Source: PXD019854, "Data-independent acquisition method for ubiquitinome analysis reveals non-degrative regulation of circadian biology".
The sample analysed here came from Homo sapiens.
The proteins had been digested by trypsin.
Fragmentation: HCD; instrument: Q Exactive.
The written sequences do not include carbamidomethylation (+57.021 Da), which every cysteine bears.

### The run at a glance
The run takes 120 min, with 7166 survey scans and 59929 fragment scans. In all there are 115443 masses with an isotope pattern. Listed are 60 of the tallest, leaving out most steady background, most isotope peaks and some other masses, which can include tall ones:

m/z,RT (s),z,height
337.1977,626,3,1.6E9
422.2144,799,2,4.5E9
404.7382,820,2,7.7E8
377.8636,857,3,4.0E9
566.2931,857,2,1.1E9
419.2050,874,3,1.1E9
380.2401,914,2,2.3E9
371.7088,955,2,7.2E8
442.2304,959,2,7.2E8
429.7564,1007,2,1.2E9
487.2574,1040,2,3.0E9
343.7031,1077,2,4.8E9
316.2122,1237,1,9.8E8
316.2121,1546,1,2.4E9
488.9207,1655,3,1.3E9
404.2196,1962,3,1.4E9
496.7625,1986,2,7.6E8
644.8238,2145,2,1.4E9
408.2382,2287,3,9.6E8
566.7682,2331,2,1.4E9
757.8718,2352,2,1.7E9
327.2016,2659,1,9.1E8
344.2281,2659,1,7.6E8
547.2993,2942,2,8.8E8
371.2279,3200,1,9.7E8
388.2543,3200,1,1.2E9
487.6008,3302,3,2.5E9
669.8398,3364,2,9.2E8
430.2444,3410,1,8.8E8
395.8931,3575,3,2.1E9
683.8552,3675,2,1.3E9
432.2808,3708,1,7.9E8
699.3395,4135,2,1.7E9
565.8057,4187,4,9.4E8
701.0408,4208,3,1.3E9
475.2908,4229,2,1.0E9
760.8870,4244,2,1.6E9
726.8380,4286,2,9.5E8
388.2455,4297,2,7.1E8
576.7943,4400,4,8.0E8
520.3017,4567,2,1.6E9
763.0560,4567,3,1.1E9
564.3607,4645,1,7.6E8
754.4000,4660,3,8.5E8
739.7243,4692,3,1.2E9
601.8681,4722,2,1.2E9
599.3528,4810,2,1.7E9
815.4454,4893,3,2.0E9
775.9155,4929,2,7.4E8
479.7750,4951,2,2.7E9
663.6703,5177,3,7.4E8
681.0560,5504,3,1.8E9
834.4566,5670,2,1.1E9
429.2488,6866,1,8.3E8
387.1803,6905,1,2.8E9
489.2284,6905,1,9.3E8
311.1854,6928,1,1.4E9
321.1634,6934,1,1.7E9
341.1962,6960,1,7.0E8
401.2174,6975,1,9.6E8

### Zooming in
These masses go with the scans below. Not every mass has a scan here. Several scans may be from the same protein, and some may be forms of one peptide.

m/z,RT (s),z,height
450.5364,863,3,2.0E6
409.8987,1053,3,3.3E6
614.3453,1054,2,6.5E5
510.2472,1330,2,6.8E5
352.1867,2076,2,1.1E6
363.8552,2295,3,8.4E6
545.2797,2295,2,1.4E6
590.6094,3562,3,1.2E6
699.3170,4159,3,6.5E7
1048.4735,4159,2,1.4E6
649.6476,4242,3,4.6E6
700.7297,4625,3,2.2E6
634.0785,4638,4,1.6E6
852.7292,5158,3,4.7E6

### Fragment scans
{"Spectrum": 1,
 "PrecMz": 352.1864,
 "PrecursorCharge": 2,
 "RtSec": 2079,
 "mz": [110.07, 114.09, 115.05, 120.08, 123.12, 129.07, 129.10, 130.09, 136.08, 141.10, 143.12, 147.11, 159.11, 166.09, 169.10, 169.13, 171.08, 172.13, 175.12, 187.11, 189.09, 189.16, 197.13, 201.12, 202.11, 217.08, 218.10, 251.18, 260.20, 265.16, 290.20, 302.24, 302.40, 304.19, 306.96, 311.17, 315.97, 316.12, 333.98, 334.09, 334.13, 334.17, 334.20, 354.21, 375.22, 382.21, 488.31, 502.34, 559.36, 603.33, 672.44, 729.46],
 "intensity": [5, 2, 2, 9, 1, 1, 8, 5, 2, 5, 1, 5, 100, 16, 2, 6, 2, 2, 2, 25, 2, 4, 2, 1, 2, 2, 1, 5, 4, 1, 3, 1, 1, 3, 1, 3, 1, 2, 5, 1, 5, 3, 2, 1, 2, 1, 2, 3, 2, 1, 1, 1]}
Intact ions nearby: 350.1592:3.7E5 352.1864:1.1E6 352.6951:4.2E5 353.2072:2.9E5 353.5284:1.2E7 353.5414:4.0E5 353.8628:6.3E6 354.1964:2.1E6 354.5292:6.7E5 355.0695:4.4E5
Assignments: no assignments
Suggested sequence: no reliable match

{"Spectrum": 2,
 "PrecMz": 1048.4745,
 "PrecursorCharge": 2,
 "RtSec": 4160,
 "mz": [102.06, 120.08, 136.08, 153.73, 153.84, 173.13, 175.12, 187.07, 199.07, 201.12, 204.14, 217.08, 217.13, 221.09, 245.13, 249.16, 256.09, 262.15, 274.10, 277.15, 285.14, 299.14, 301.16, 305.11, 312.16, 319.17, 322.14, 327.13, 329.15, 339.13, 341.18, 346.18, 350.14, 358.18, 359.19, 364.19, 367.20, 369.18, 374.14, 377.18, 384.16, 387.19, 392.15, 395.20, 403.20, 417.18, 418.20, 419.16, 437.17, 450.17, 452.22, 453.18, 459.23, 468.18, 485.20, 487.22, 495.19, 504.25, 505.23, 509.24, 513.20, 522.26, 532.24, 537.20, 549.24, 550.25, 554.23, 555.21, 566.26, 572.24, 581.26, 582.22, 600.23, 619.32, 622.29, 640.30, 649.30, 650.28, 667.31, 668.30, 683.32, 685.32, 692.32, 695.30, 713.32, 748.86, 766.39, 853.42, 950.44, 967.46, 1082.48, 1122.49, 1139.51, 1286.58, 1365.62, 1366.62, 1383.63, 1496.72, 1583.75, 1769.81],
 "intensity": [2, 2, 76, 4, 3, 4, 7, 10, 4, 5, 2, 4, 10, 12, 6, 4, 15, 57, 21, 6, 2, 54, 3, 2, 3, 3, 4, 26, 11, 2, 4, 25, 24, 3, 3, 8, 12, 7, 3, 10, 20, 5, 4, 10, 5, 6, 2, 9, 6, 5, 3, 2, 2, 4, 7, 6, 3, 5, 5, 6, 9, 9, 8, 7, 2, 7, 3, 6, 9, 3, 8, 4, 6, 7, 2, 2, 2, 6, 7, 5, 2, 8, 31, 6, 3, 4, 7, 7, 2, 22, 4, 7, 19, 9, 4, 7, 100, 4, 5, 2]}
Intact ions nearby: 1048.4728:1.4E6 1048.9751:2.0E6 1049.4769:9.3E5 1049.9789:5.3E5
Assignments: 175.12 (y1), 262.15 (y2), 377.18 (y3), 619.32 (y4), 766.39 (y5), 853.42 (y6), 967.46 (y7), 1082.48 (y8), 1139.51 (y9), 1286.58 (y10), 1383.63 (y11), 692.32 (y11++), 1496.72 (y12), 748.86 (y12++), 1583.75 (y13), 1769.81 (y15), 327.13 (b2), 384.16 (b3), 513.20 (b4), 600.23 (b5), 713.32 (b6), 950.44 (y7-NH3), 1122.49 (y9-NH3), 1365.62 (y11-H2O), 1366.62 (y11-NH3), 683.32 (y11-H2O++), 495.19 (b4-H2O), 582.22 (b5-H2O), 695.30 (b6-H2O), 299.14 (a2), 485.20 (a4), 572.24 (a5), 685.32 (a6), 173.13 (int. SL-CO), 187.07 (int. GE), 199.07 (int. ES-H2O), 201.12 (int. SL), 217.08 (int. ES), 217.13 (int. PF-CO), 221.09 (int. YG), 245.13 (int. PF), 256.09 (int. GES-H2O), 274.10 (int. GES), 350.14 (int. YGE), 387.19 (int. GESL), 417.18 (int. PFGD), 437.17 (int. YGES), 102.06 (Imm-E), 120.08 (Imm-F), 136.08 (Imm-Y)
Suggested sequence: YYGESLPFGDNSFK(+114.04)DSR
P(correct): 0.99

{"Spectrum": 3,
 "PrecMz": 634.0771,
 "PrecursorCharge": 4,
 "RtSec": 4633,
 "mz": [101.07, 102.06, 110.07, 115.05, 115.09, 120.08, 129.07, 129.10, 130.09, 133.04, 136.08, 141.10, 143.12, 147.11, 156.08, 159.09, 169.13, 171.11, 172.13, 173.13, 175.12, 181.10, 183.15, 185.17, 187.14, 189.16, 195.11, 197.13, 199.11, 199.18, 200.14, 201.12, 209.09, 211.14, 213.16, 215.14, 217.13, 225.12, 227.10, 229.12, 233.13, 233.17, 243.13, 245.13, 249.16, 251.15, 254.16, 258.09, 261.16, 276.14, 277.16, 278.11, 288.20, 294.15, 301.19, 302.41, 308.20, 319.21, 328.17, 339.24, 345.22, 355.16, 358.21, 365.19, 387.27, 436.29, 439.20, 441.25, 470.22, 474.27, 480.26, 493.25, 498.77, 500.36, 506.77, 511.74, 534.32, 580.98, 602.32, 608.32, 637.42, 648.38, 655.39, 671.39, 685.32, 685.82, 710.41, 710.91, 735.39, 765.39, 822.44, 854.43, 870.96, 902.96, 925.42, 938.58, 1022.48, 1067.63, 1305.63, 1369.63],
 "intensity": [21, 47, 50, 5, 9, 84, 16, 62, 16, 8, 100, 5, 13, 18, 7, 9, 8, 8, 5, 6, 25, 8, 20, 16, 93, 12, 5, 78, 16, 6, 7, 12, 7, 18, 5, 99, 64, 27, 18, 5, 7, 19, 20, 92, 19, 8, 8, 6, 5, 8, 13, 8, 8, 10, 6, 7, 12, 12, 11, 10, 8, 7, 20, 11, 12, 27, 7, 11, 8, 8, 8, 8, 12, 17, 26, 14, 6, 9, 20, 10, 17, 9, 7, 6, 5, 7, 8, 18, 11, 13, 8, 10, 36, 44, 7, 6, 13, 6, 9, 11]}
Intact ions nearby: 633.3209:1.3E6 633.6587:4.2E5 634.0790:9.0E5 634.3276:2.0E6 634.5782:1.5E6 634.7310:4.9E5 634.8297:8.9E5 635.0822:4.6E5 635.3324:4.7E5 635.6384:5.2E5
Assignments: 147.11 (y1), 294.15 (y2), 365.19 (y3), 493.25 (y4), 735.39 (y5), 1369.63 (y10), 685.32 (y10++), 854.43 (y13++), 902.96 (y14++), 243.13 (b2), 129.10 (y1-H2O), 130.09 (y1-NH3), 301.19 (y3-CH4SO), 671.39 (y5-CH4SO), 1305.63 (y10-CH4SO), 822.44 (y13-CH4SO++), 870.96 (y14-CH4SO++), 225.12 (b2-H2O), 102.06 (a1), 215.14 (a2), 308.20 (int. LPP), 339.24 (int. PLK), 358.21 (int. PFL), 436.29 (int. PPLK), 648.38 (int. PPLKPD), 101.07 (Imm-Q), 120.08 (Imm-F), 133.04 (Imm-C(cam)), 136.08 (Imm-Y), 685.82 (y10++ M+1)
Suggested sequence: EIEPFLPPLKPDYCVK(+114.04)QAM(+15.99)K
P(correct): 0.90

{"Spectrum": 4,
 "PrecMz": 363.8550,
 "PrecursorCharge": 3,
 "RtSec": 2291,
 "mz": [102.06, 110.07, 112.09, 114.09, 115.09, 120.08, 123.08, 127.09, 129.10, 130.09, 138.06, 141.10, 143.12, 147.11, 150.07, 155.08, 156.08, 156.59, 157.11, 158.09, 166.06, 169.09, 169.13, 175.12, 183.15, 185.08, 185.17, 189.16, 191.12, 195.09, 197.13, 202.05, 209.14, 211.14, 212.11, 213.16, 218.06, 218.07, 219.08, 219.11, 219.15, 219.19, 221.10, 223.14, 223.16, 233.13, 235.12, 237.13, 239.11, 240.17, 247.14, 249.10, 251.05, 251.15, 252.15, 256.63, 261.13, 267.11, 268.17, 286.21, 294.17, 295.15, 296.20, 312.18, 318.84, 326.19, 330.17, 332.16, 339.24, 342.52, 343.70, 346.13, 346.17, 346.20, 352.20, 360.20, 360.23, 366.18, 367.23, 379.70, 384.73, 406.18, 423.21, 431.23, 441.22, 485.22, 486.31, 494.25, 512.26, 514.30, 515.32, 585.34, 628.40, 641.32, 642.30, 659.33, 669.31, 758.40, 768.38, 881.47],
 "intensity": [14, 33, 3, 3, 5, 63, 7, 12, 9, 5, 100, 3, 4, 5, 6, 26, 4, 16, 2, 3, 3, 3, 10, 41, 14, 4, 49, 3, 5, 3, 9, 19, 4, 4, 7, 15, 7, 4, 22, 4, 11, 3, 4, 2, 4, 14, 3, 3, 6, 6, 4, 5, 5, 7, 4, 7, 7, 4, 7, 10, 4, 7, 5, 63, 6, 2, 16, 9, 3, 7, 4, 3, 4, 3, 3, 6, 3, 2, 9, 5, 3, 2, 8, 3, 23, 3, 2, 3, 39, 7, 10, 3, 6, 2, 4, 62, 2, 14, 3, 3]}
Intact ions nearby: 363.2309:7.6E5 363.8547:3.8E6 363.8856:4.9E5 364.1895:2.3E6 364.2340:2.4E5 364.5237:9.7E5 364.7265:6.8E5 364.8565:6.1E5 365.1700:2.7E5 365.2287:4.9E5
Assignments: 175.12 (y1), 312.18 (y2), 156.59 (y2++), 441.22 (y3), 512.26 (y4), 256.63 (y4++), 659.33 (y5), 330.17 (y5++), 758.40 (y6), 379.70 (y6++), 219.08 (b2), 332.16 (b3), 431.23 (b4), 157.11 (y1-H2O), 158.09 (y1-NH3), 294.17 (y2-H2O), 295.15 (y2-NH3), 423.21 (y3-H2O), 212.11 (y3-H2O++), 494.25 (y4-H2O), 641.32 (y5-H2O), 642.30 (y5-NH3), 155.08 (b2-CH4SO), 268.17 (b3-CH4SO), 367.23 (b4-CH4SO), 514.30 (b5-CH4SO), 585.34 (b6-CH4SO), 342.52 (prec-CH4SO+++), 185.17 (int. LV-CO), 191.12 (int. FA-CO), 213.16 (int. LV), 219.11 (int. FA), 219.15 (int. VF-CO), 233.13 (int. M(+15.99)L-CO), 239.11 (int. EH-CO), 247.14 (int. VF), 249.10 (int. EH-H2O), 261.13 (int. M(+15.99)L), 267.11 (int. EH), 360.20 (int. M(+15.99)LV), 360.23 (int. LVF), 485.22 (int. FAEH), 102.06 (Imm-E), 110.07 (Imm-H), 112.09 (Imm-R-NH3), 120.08 (Imm-F)
Suggested sequence: AM(+15.99)LVFAEHR
P(correct): 0.99

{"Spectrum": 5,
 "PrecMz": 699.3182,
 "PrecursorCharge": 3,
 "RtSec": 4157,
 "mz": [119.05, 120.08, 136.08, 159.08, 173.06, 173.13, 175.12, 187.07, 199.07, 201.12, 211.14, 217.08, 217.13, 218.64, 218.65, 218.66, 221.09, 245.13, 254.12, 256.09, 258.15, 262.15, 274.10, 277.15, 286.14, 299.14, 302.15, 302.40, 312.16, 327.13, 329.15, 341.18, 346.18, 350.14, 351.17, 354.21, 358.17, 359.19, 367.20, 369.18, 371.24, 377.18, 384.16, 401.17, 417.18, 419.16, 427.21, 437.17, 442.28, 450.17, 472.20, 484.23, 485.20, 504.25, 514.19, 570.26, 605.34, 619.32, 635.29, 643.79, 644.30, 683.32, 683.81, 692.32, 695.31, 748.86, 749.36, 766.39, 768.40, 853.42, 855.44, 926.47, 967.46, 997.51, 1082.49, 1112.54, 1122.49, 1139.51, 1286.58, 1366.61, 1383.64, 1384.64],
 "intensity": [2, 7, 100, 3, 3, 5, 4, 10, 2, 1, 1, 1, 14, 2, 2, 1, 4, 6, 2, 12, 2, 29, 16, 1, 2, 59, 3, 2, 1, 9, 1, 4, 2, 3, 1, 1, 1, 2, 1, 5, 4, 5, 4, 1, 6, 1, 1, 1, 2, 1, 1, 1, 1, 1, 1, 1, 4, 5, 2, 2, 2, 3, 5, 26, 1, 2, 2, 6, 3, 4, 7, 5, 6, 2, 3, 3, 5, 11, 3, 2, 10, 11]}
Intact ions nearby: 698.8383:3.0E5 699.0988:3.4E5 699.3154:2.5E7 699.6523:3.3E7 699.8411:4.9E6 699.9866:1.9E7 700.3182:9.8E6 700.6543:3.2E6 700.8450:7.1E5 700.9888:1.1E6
The same neutral mass as scan 2, at another charge and at about the same time. Recurring here: that scan's y6, y7, y8, y9, y10, y11, y11++ and y12++.
Assignments: 175.12 (y1), 262.15 (y2), 377.18 (y3), 619.32 (y4), 766.39 (y5), 853.42 (y6), 427.21 (y6++), 967.46 (y7), 484.23 (y7++), 1082.49 (y8), 1139.51 (y9), 570.26 (y9++), 1286.58 (y10), 643.79 (y10++), 1383.64 (y11), 692.32 (y11++), 748.86 (y12++), 327.13 (b2), 384.16 (b3), 749.36 (y5-NH3), 1122.49 (y9-NH3), 1366.61 (y11-NH3), 683.32 (y11-H2O++), 683.81 (y11-NH3++), 695.31 (b6-H2O), 299.14 (a2), 159.08 (int. GE-CO), 173.06 (int. GD), 173.13 (int. SL-CO), 187.07 (int. GE), 199.07 (int. ES-H2O), 201.12 (int. SL), 211.14 (int. LP), 217.08 (int. ES), 217.13 (int. PF-CO), 221.09 (int. YG), 245.13 (int. PF), 256.09 (int. GES-H2O), 274.10 (int. GES), 302.15 (int. PFG), 350.14 (int. YGE), 358.17 (int. K(+114.04)D), 417.18 (int. PFGD), 437.17 (int. YGES), 120.08 (Imm-F), 136.08 (Imm-Y), 644.30 (y10++ M+1), 1384.64 (y11 M+1)
Suggested sequence: YYGESLPFGDNSFK(+114.04)DSR
P(correct): 0.99

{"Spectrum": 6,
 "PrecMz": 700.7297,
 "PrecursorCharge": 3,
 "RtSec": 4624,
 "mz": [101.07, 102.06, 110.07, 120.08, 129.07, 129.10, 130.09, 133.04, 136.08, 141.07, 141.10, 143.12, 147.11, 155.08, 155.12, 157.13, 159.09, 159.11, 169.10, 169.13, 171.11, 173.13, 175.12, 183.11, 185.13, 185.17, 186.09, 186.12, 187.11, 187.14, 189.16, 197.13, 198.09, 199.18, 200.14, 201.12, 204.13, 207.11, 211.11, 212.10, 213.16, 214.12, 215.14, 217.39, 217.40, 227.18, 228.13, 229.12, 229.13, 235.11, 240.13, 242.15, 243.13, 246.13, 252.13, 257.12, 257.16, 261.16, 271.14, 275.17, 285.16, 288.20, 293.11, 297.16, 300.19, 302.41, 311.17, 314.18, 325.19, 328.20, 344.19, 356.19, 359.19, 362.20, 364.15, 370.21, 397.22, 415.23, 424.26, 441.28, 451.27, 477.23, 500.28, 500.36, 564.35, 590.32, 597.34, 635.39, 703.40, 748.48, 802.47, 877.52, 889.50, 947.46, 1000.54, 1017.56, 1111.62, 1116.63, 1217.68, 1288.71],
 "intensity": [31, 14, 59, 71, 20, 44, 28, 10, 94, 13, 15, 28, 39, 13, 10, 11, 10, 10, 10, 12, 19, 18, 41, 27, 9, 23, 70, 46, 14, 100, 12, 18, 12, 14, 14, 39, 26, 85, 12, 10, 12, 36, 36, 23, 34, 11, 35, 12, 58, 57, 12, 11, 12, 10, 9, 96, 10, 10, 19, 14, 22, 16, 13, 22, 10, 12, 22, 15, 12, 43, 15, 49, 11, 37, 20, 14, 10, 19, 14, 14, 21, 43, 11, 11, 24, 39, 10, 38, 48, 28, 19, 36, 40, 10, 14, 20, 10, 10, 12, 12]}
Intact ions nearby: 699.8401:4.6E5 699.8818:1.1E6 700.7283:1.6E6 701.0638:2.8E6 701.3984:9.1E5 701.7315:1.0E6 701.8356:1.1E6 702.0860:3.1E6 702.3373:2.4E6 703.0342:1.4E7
Assignments: 147.11 (y1), 204.13 (y2), 275.17 (y3), 362.20 (y4), 477.23 (y5), 590.32 (y6), 703.40 (y7), 802.47 (y8), 889.50 (y9), 1017.56 (y10), 1116.63 (y11), 1217.68 (y12), 1288.71 (y13), 129.07 (b2), 186.09 (b3), 257.12 (b4), 356.19 (b5), 129.10 (y1-H2O), 130.09 (y1-NH3), 186.12 (y2-H2O), 187.11 (y2-NH3), 257.16 (y3-H2O), 344.19 (y4-H2O), 1000.54 (y10-NH3), 500.28 (y10-H2O++), 451.27 (b6-H2O), 597.34 (b12-H2O++), 101.07 (a2), 229.13 (a4), 328.20 (a5), 228.13 (int. GAV), 285.16 (int. GGAV), 300.19 (int. SVL), 397.22 (int. TK(+114.04)A-H2O), 415.23 (int. TK(+114.04)A)
Suggested sequence: AGGAVLTK(+114.04)ATVQSVLLDSAGK
P(correct): 0.99

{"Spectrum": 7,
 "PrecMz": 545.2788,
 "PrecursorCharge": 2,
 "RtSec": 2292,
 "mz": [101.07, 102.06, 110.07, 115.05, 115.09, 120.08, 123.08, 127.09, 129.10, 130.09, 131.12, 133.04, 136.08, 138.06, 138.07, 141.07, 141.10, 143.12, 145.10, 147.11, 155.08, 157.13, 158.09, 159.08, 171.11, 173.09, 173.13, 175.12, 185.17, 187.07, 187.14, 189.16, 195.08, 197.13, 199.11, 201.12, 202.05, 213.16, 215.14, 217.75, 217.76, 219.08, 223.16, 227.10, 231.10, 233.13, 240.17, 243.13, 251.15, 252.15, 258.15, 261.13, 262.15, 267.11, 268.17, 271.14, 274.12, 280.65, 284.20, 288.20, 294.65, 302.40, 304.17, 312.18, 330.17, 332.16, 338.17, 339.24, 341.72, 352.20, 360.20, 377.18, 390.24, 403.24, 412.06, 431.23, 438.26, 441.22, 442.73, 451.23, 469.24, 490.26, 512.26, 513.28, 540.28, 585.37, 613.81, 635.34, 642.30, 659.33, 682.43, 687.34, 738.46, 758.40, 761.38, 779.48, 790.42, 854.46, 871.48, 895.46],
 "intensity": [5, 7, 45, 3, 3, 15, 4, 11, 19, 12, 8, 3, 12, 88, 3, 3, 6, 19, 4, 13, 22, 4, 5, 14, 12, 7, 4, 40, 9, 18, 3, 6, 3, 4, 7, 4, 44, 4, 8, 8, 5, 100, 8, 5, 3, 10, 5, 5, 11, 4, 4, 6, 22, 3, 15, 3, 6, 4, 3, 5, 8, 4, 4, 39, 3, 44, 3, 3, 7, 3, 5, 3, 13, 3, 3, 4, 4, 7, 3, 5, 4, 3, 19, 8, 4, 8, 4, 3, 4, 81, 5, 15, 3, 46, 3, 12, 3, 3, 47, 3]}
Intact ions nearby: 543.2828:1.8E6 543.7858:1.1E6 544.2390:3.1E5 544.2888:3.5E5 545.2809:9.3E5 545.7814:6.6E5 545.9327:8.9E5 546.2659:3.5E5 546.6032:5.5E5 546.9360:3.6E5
The same neutral mass as scan 4, in a different charge state and at about the same time. Recurring here: that scan's b4, y1, y2, y3, y4, y5, y5++ and y6.
Assignments: 175.12 (y1), 312.18 (y2), 441.22 (y3), 512.26 (y4), 659.33 (y5), 330.17 (y5++), 758.40 (y6), 871.48 (y7), 219.08 (b2), 332.16 (b3), 431.23 (b4), 158.09 (y1-NH3), 642.30 (y5-NH3), 854.46 (y7-NH3), 155.08 (b2-CH4SO), 268.17 (b3-CH4SO), 304.17 (a3), 403.24 (a4), 513.28 (prec-CH4SO++), 185.17 (int. LV-CO), 213.16 (int. LV), 233.13 (int. M(+15.99)L-CO), 261.13 (int. M(+15.99)L), 267.11 (int. EH), 360.20 (int. M(+15.99)LV), 102.06 (Imm-E), 110.07 (Imm-H), 120.08 (Imm-F)
Suggested sequence: AM(+15.99)LVFAEHR
P(correct): 0.99

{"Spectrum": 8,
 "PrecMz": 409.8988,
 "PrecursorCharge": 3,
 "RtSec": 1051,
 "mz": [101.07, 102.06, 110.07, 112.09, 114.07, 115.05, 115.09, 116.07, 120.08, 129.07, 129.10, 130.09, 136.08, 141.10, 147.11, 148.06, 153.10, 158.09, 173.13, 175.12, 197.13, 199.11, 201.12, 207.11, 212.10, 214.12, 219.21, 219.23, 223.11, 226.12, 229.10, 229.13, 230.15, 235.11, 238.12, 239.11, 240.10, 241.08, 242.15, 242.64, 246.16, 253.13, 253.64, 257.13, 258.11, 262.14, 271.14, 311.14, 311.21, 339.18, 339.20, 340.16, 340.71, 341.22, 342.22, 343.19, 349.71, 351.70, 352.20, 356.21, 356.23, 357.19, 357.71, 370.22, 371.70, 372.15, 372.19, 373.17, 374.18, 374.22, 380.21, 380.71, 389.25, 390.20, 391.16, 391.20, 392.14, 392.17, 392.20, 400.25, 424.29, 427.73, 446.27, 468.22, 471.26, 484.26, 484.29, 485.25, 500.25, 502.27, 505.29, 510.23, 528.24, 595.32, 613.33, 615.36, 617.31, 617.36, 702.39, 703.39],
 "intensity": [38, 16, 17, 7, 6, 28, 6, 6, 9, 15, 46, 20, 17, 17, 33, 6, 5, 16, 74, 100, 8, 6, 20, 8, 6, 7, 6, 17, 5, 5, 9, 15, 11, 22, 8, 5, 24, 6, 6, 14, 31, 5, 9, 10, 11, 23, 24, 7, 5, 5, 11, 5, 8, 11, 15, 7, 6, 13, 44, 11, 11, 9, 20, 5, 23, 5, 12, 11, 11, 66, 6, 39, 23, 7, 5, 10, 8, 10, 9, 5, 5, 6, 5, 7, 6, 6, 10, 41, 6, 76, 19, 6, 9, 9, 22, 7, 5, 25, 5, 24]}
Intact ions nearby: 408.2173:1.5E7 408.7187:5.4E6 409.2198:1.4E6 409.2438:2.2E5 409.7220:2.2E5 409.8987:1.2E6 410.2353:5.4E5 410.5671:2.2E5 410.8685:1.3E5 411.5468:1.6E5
Assignments: 175.12 (y1), 246.16 (y2), 374.22 (y3), 502.27 (y4), 615.36 (y5), 356.23 (b2), 484.29 (b3), 613.33 (b4), 158.09 (y1-NH3), 229.13 (y2-NH3), 356.21 (y3-H2O), 357.19 (y3-NH3), 485.25 (y4-NH3), 427.73 (y7-H2O++), 339.20 (b2-NH3), 595.32 (b4-H2O), 500.25 (int. K(+114.04)QE), 101.07 (Imm-Q), 102.06 (Imm-E), 112.09 (Imm-R-NH3)
Suggested sequence: LK(+114.04)QELQQAR
P(correct): 0.98

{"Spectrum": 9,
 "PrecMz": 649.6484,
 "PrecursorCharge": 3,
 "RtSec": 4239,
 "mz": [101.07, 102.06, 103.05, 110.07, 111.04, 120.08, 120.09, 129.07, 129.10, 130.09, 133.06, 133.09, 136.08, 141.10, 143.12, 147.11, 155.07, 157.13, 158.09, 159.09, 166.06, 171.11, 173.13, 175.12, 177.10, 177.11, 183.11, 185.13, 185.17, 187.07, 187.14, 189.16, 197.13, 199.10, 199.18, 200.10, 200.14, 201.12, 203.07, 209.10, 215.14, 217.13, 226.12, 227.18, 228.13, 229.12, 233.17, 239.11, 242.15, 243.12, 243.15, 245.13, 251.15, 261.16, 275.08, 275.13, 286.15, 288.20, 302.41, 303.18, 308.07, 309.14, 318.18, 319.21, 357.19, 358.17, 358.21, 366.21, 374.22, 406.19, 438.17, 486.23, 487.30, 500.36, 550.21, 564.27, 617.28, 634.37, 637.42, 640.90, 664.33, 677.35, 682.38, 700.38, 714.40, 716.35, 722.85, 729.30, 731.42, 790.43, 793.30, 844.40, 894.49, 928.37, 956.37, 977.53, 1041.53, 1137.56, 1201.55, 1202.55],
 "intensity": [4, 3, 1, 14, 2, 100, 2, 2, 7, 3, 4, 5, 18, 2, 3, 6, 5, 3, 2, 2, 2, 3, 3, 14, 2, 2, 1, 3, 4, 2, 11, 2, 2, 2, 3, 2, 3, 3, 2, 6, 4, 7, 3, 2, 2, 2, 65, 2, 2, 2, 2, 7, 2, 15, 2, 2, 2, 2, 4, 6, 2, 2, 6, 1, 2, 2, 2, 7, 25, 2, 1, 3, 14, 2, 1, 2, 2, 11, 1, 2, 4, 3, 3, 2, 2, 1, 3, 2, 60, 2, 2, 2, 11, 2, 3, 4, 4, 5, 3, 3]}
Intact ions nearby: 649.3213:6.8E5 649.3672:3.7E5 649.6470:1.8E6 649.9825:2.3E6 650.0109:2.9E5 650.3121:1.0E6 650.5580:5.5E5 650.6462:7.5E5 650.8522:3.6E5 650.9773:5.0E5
Assignments: 175.12 (y1), 303.18 (y2), 374.22 (y3), 487.30 (y4), 634.37 (y5), 731.42 (y6), 366.21 (y6++), 894.49 (y7), 1041.53 (y8), 1201.55 (y9), 261.16 (b2), 318.18 (b3), 158.09 (y1-NH3), 286.15 (y2-NH3), 357.19 (y3-NH3), 714.40 (y6-NH3), 977.53 (y8-CH4SO), 1137.56 (y9-CH4SO), 486.23 (b5-H2O), 233.17 (a2), 129.07 (int. GA), 143.12 (int. LG-CO), 157.13 (int. IA-CO), 171.11 (int. LG), 185.13 (int. IA), 187.07 (int. AD), 200.10 (int. AQ), 217.13 (int. PF-CO), 242.15 (int. LGA), 245.13 (int. PF), 308.07 (int. CM(+15.99)), 358.17 (int. DK(+114.04)), 358.21 (int. PFI), 550.21 (int. K(+114.04)CM(+15.99)), 101.07 (Imm-Q), 120.08 (Imm-F), 136.08 (Imm-Y), 1202.55 (y9 M+1)
Suggested sequence: FLGADK(+114.04)CM(+15.99)YPFIAQR
P(correct): 0.99

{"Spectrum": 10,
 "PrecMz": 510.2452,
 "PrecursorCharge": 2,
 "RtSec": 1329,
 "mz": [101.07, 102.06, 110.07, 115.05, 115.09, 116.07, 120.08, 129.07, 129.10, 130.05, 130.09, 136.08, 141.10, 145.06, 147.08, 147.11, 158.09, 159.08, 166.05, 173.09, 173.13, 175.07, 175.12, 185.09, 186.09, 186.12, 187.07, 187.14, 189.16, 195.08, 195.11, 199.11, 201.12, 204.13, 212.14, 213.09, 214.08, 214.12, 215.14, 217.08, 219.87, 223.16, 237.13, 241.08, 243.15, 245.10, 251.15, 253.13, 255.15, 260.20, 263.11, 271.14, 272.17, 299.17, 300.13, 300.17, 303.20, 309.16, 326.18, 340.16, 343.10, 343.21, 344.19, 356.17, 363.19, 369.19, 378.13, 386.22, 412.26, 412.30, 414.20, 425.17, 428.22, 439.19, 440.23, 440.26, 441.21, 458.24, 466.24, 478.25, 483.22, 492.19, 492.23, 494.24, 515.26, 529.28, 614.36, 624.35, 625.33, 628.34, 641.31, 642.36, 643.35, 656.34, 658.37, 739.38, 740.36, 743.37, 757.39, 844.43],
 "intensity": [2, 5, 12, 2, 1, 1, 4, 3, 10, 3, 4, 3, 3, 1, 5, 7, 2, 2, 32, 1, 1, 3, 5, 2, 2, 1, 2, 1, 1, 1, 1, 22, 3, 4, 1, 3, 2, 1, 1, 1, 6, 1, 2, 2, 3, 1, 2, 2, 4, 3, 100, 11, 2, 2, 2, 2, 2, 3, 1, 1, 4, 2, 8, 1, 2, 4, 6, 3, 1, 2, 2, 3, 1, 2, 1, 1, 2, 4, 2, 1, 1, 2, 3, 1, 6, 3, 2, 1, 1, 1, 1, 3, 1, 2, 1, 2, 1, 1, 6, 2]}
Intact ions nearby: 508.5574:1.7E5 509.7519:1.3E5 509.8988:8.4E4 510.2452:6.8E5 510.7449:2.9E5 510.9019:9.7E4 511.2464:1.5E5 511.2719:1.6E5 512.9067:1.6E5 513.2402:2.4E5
Assignments: 166.05 (y1), 263.11 (y2), 378.13 (y3), 344.19 (b2), 458.24 (b3), 529.28 (b4), 642.36 (b5), 757.39 (b6), 102.06 (y1-CH4SO), 199.11 (y2-CH4SO), 245.10 (y2-H2O), 326.18 (b2-H2O), 440.23 (b3-H2O), 441.21 (b3-NH3), 624.35 (b5-H2O), 625.33 (b5-NH3), 739.38 (b6-H2O), 740.36 (b6-NH3), 614.36 (a5), 478.25 (prec-CH4SO++), 158.09 (int. NA-CO), 185.09 (int. DP-CO), 186.09 (int. NA), 213.09 (int. DP), 299.17 (int. NAL), 414.20 (int. NALD), 428.22 (int. K(+114.04)NA)
Suggested sequence: TK(+114.04)NALDPM(+15.99)
P(correct): 0.99

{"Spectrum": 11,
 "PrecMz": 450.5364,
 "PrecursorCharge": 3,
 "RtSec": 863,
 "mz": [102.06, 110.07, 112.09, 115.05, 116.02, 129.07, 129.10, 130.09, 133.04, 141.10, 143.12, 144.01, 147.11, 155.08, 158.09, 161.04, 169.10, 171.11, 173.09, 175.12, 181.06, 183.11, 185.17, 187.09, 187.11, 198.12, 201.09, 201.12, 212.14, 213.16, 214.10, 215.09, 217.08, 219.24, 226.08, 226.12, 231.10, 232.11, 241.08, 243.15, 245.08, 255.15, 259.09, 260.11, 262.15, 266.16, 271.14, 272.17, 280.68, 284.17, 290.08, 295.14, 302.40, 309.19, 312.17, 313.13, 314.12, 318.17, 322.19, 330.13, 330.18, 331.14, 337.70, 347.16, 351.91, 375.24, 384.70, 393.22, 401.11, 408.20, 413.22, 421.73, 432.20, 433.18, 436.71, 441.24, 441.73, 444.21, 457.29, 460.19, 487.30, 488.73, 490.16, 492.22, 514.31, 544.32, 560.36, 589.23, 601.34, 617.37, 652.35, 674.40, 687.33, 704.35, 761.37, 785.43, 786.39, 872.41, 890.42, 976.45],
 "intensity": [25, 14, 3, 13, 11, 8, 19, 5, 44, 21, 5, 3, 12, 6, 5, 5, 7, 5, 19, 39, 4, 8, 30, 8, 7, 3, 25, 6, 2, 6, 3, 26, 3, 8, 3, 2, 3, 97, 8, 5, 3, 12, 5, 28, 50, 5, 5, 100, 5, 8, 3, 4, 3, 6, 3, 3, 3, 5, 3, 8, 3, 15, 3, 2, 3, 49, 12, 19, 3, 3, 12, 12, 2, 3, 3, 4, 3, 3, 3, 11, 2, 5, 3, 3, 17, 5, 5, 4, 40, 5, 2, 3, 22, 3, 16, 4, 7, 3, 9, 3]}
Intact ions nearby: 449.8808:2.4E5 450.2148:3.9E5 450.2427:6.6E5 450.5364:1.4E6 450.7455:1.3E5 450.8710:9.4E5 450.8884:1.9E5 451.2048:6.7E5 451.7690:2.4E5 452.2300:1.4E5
Assignments: 175.12 (y1), 272.17 (y2), 514.31 (y3), 601.34 (y4), 761.37 (y5), 890.42 (y6), 260.11 (b2), 331.14 (b3), 460.19 (b4), 589.23 (b5), 158.09 (y1-NH3), 255.15 (y2-NH3), 872.41 (y6-H2O), 436.71 (y6-H2O++), 313.13 (b3-H2O), 133.04 (a1), 232.11 (a2), 330.13 (int. AEE), 490.16 (int. AEEC), 102.06 (Imm-E), 112.09 (Imm-R-NH3)
Suggested sequence: CVAEECSK(+114.04)PR
P(correct): 0.99

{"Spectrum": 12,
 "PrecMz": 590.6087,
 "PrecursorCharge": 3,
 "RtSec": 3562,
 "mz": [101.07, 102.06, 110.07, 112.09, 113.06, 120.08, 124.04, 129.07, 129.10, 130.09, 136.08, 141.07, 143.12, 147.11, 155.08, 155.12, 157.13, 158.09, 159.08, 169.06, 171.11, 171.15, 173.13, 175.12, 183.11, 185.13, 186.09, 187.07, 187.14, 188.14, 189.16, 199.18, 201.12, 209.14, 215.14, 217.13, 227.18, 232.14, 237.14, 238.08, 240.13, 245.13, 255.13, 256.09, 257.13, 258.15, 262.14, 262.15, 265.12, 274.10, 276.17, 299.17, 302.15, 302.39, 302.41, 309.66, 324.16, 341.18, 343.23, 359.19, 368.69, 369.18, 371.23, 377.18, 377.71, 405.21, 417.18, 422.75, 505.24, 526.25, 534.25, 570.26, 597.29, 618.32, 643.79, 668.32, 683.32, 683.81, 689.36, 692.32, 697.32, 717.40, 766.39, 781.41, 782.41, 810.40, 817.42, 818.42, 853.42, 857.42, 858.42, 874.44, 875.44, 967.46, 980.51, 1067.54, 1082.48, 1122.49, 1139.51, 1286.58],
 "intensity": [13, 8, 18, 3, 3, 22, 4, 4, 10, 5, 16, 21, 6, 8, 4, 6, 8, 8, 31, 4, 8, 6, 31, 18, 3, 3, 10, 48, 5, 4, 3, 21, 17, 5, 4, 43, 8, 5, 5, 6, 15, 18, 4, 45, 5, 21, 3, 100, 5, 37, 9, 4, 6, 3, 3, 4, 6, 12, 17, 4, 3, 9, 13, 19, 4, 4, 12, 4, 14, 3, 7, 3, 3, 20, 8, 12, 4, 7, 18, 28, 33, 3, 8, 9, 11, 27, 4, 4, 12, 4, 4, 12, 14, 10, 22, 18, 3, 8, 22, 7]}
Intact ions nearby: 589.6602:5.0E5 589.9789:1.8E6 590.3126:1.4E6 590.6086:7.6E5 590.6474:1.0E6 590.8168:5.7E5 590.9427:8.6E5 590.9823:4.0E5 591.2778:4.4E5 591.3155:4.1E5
Against scan 5, this peptide measures about 326.13 Da lighter. Recurring here: that scan's y5, y6, y7, y9, y9++, y10, y10++ and y11++.
Assignments: 175.12 (y1), 262.15 (y2), 377.18 (y3), 766.39 (y5), 853.42 (y6), 967.46 (y7), 1139.51 (y9), 570.26 (y9++), 1286.58 (y10), 643.79 (y10++), 692.32 (y11++), 187.07 (b2), 274.10 (b3), 158.09 (y1-NH3), 245.13 (y2-NH3), 1122.49 (y9-NH3), 683.32 (y11-H2O++), 169.06 (b2-H2O), 256.09 (b3-H2O), 369.18 (b4-H2O), 159.08 (a2), 173.13 (int. SL-CO), 183.11 (int. SL-H2O), 201.12 (int. SL), 302.15 (int. PFG), 417.18 (int. PFGD), 102.06 (Imm-E), 112.09 (Imm-R-NH3), 120.08 (Imm-F)
Suggested sequence: GESLPFGDNSFK(+114.04)DSR
P(correct): 0.99

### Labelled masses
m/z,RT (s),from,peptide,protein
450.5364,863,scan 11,CVAEECSK(+114.04)PR,KDM5A
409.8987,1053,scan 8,LK(+114.04)QELQQAR,KDM5A
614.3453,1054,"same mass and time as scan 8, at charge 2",LK(+114.04)QELQQAR,KDM5A
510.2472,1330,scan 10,TK(+114.04)NALDPM(+15.99),PRCP
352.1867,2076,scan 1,unknown,-
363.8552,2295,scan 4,AM(+15.99)LVFAEHR,PRCP
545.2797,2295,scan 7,AM(+15.99)LVFAEHR,PRCP
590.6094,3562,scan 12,GESLPFGDNSFK(+114.04)DSR,PRCP
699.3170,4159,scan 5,YYGESLPFGDNSFK(+114.04)DSR,PRCP
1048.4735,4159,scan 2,YYGESLPFGDNSFK(+114.04)DSR,PRCP
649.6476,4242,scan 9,FLGADK(+114.04)CM(+15.99)YPFIAQR,RDH10
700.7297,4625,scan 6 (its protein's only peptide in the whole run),AGGAVLTK(+114.04)ATVQSVLLDSAGK,RETSAT (rests on one peptide)
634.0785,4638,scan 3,EIEPFLPPLKPDYCVK(+114.04)QAM(+15.99)K,RDH10
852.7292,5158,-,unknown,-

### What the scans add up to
- Scans 2, 4, 5, 7, 10 and 12: 4 peptides of Lysosomal Pro-X carboxypeptidase (PRCP, P42785). These scans cover residues 115-140 and 461-468 of its 496 residues.
- Scans 3 and 9: 2 peptides of Retinol dehydrogenase 10 (RDH10, Q8IZV5). These scans cover residues 259-278 and 314-328 of its 341 residues.
- Scans 8 and 11: 2 peptides of Lysine-specific demethylase 5A (KDM5A, P29375). These scans cover residues 340-349 and 894-902 of its 1690 residues.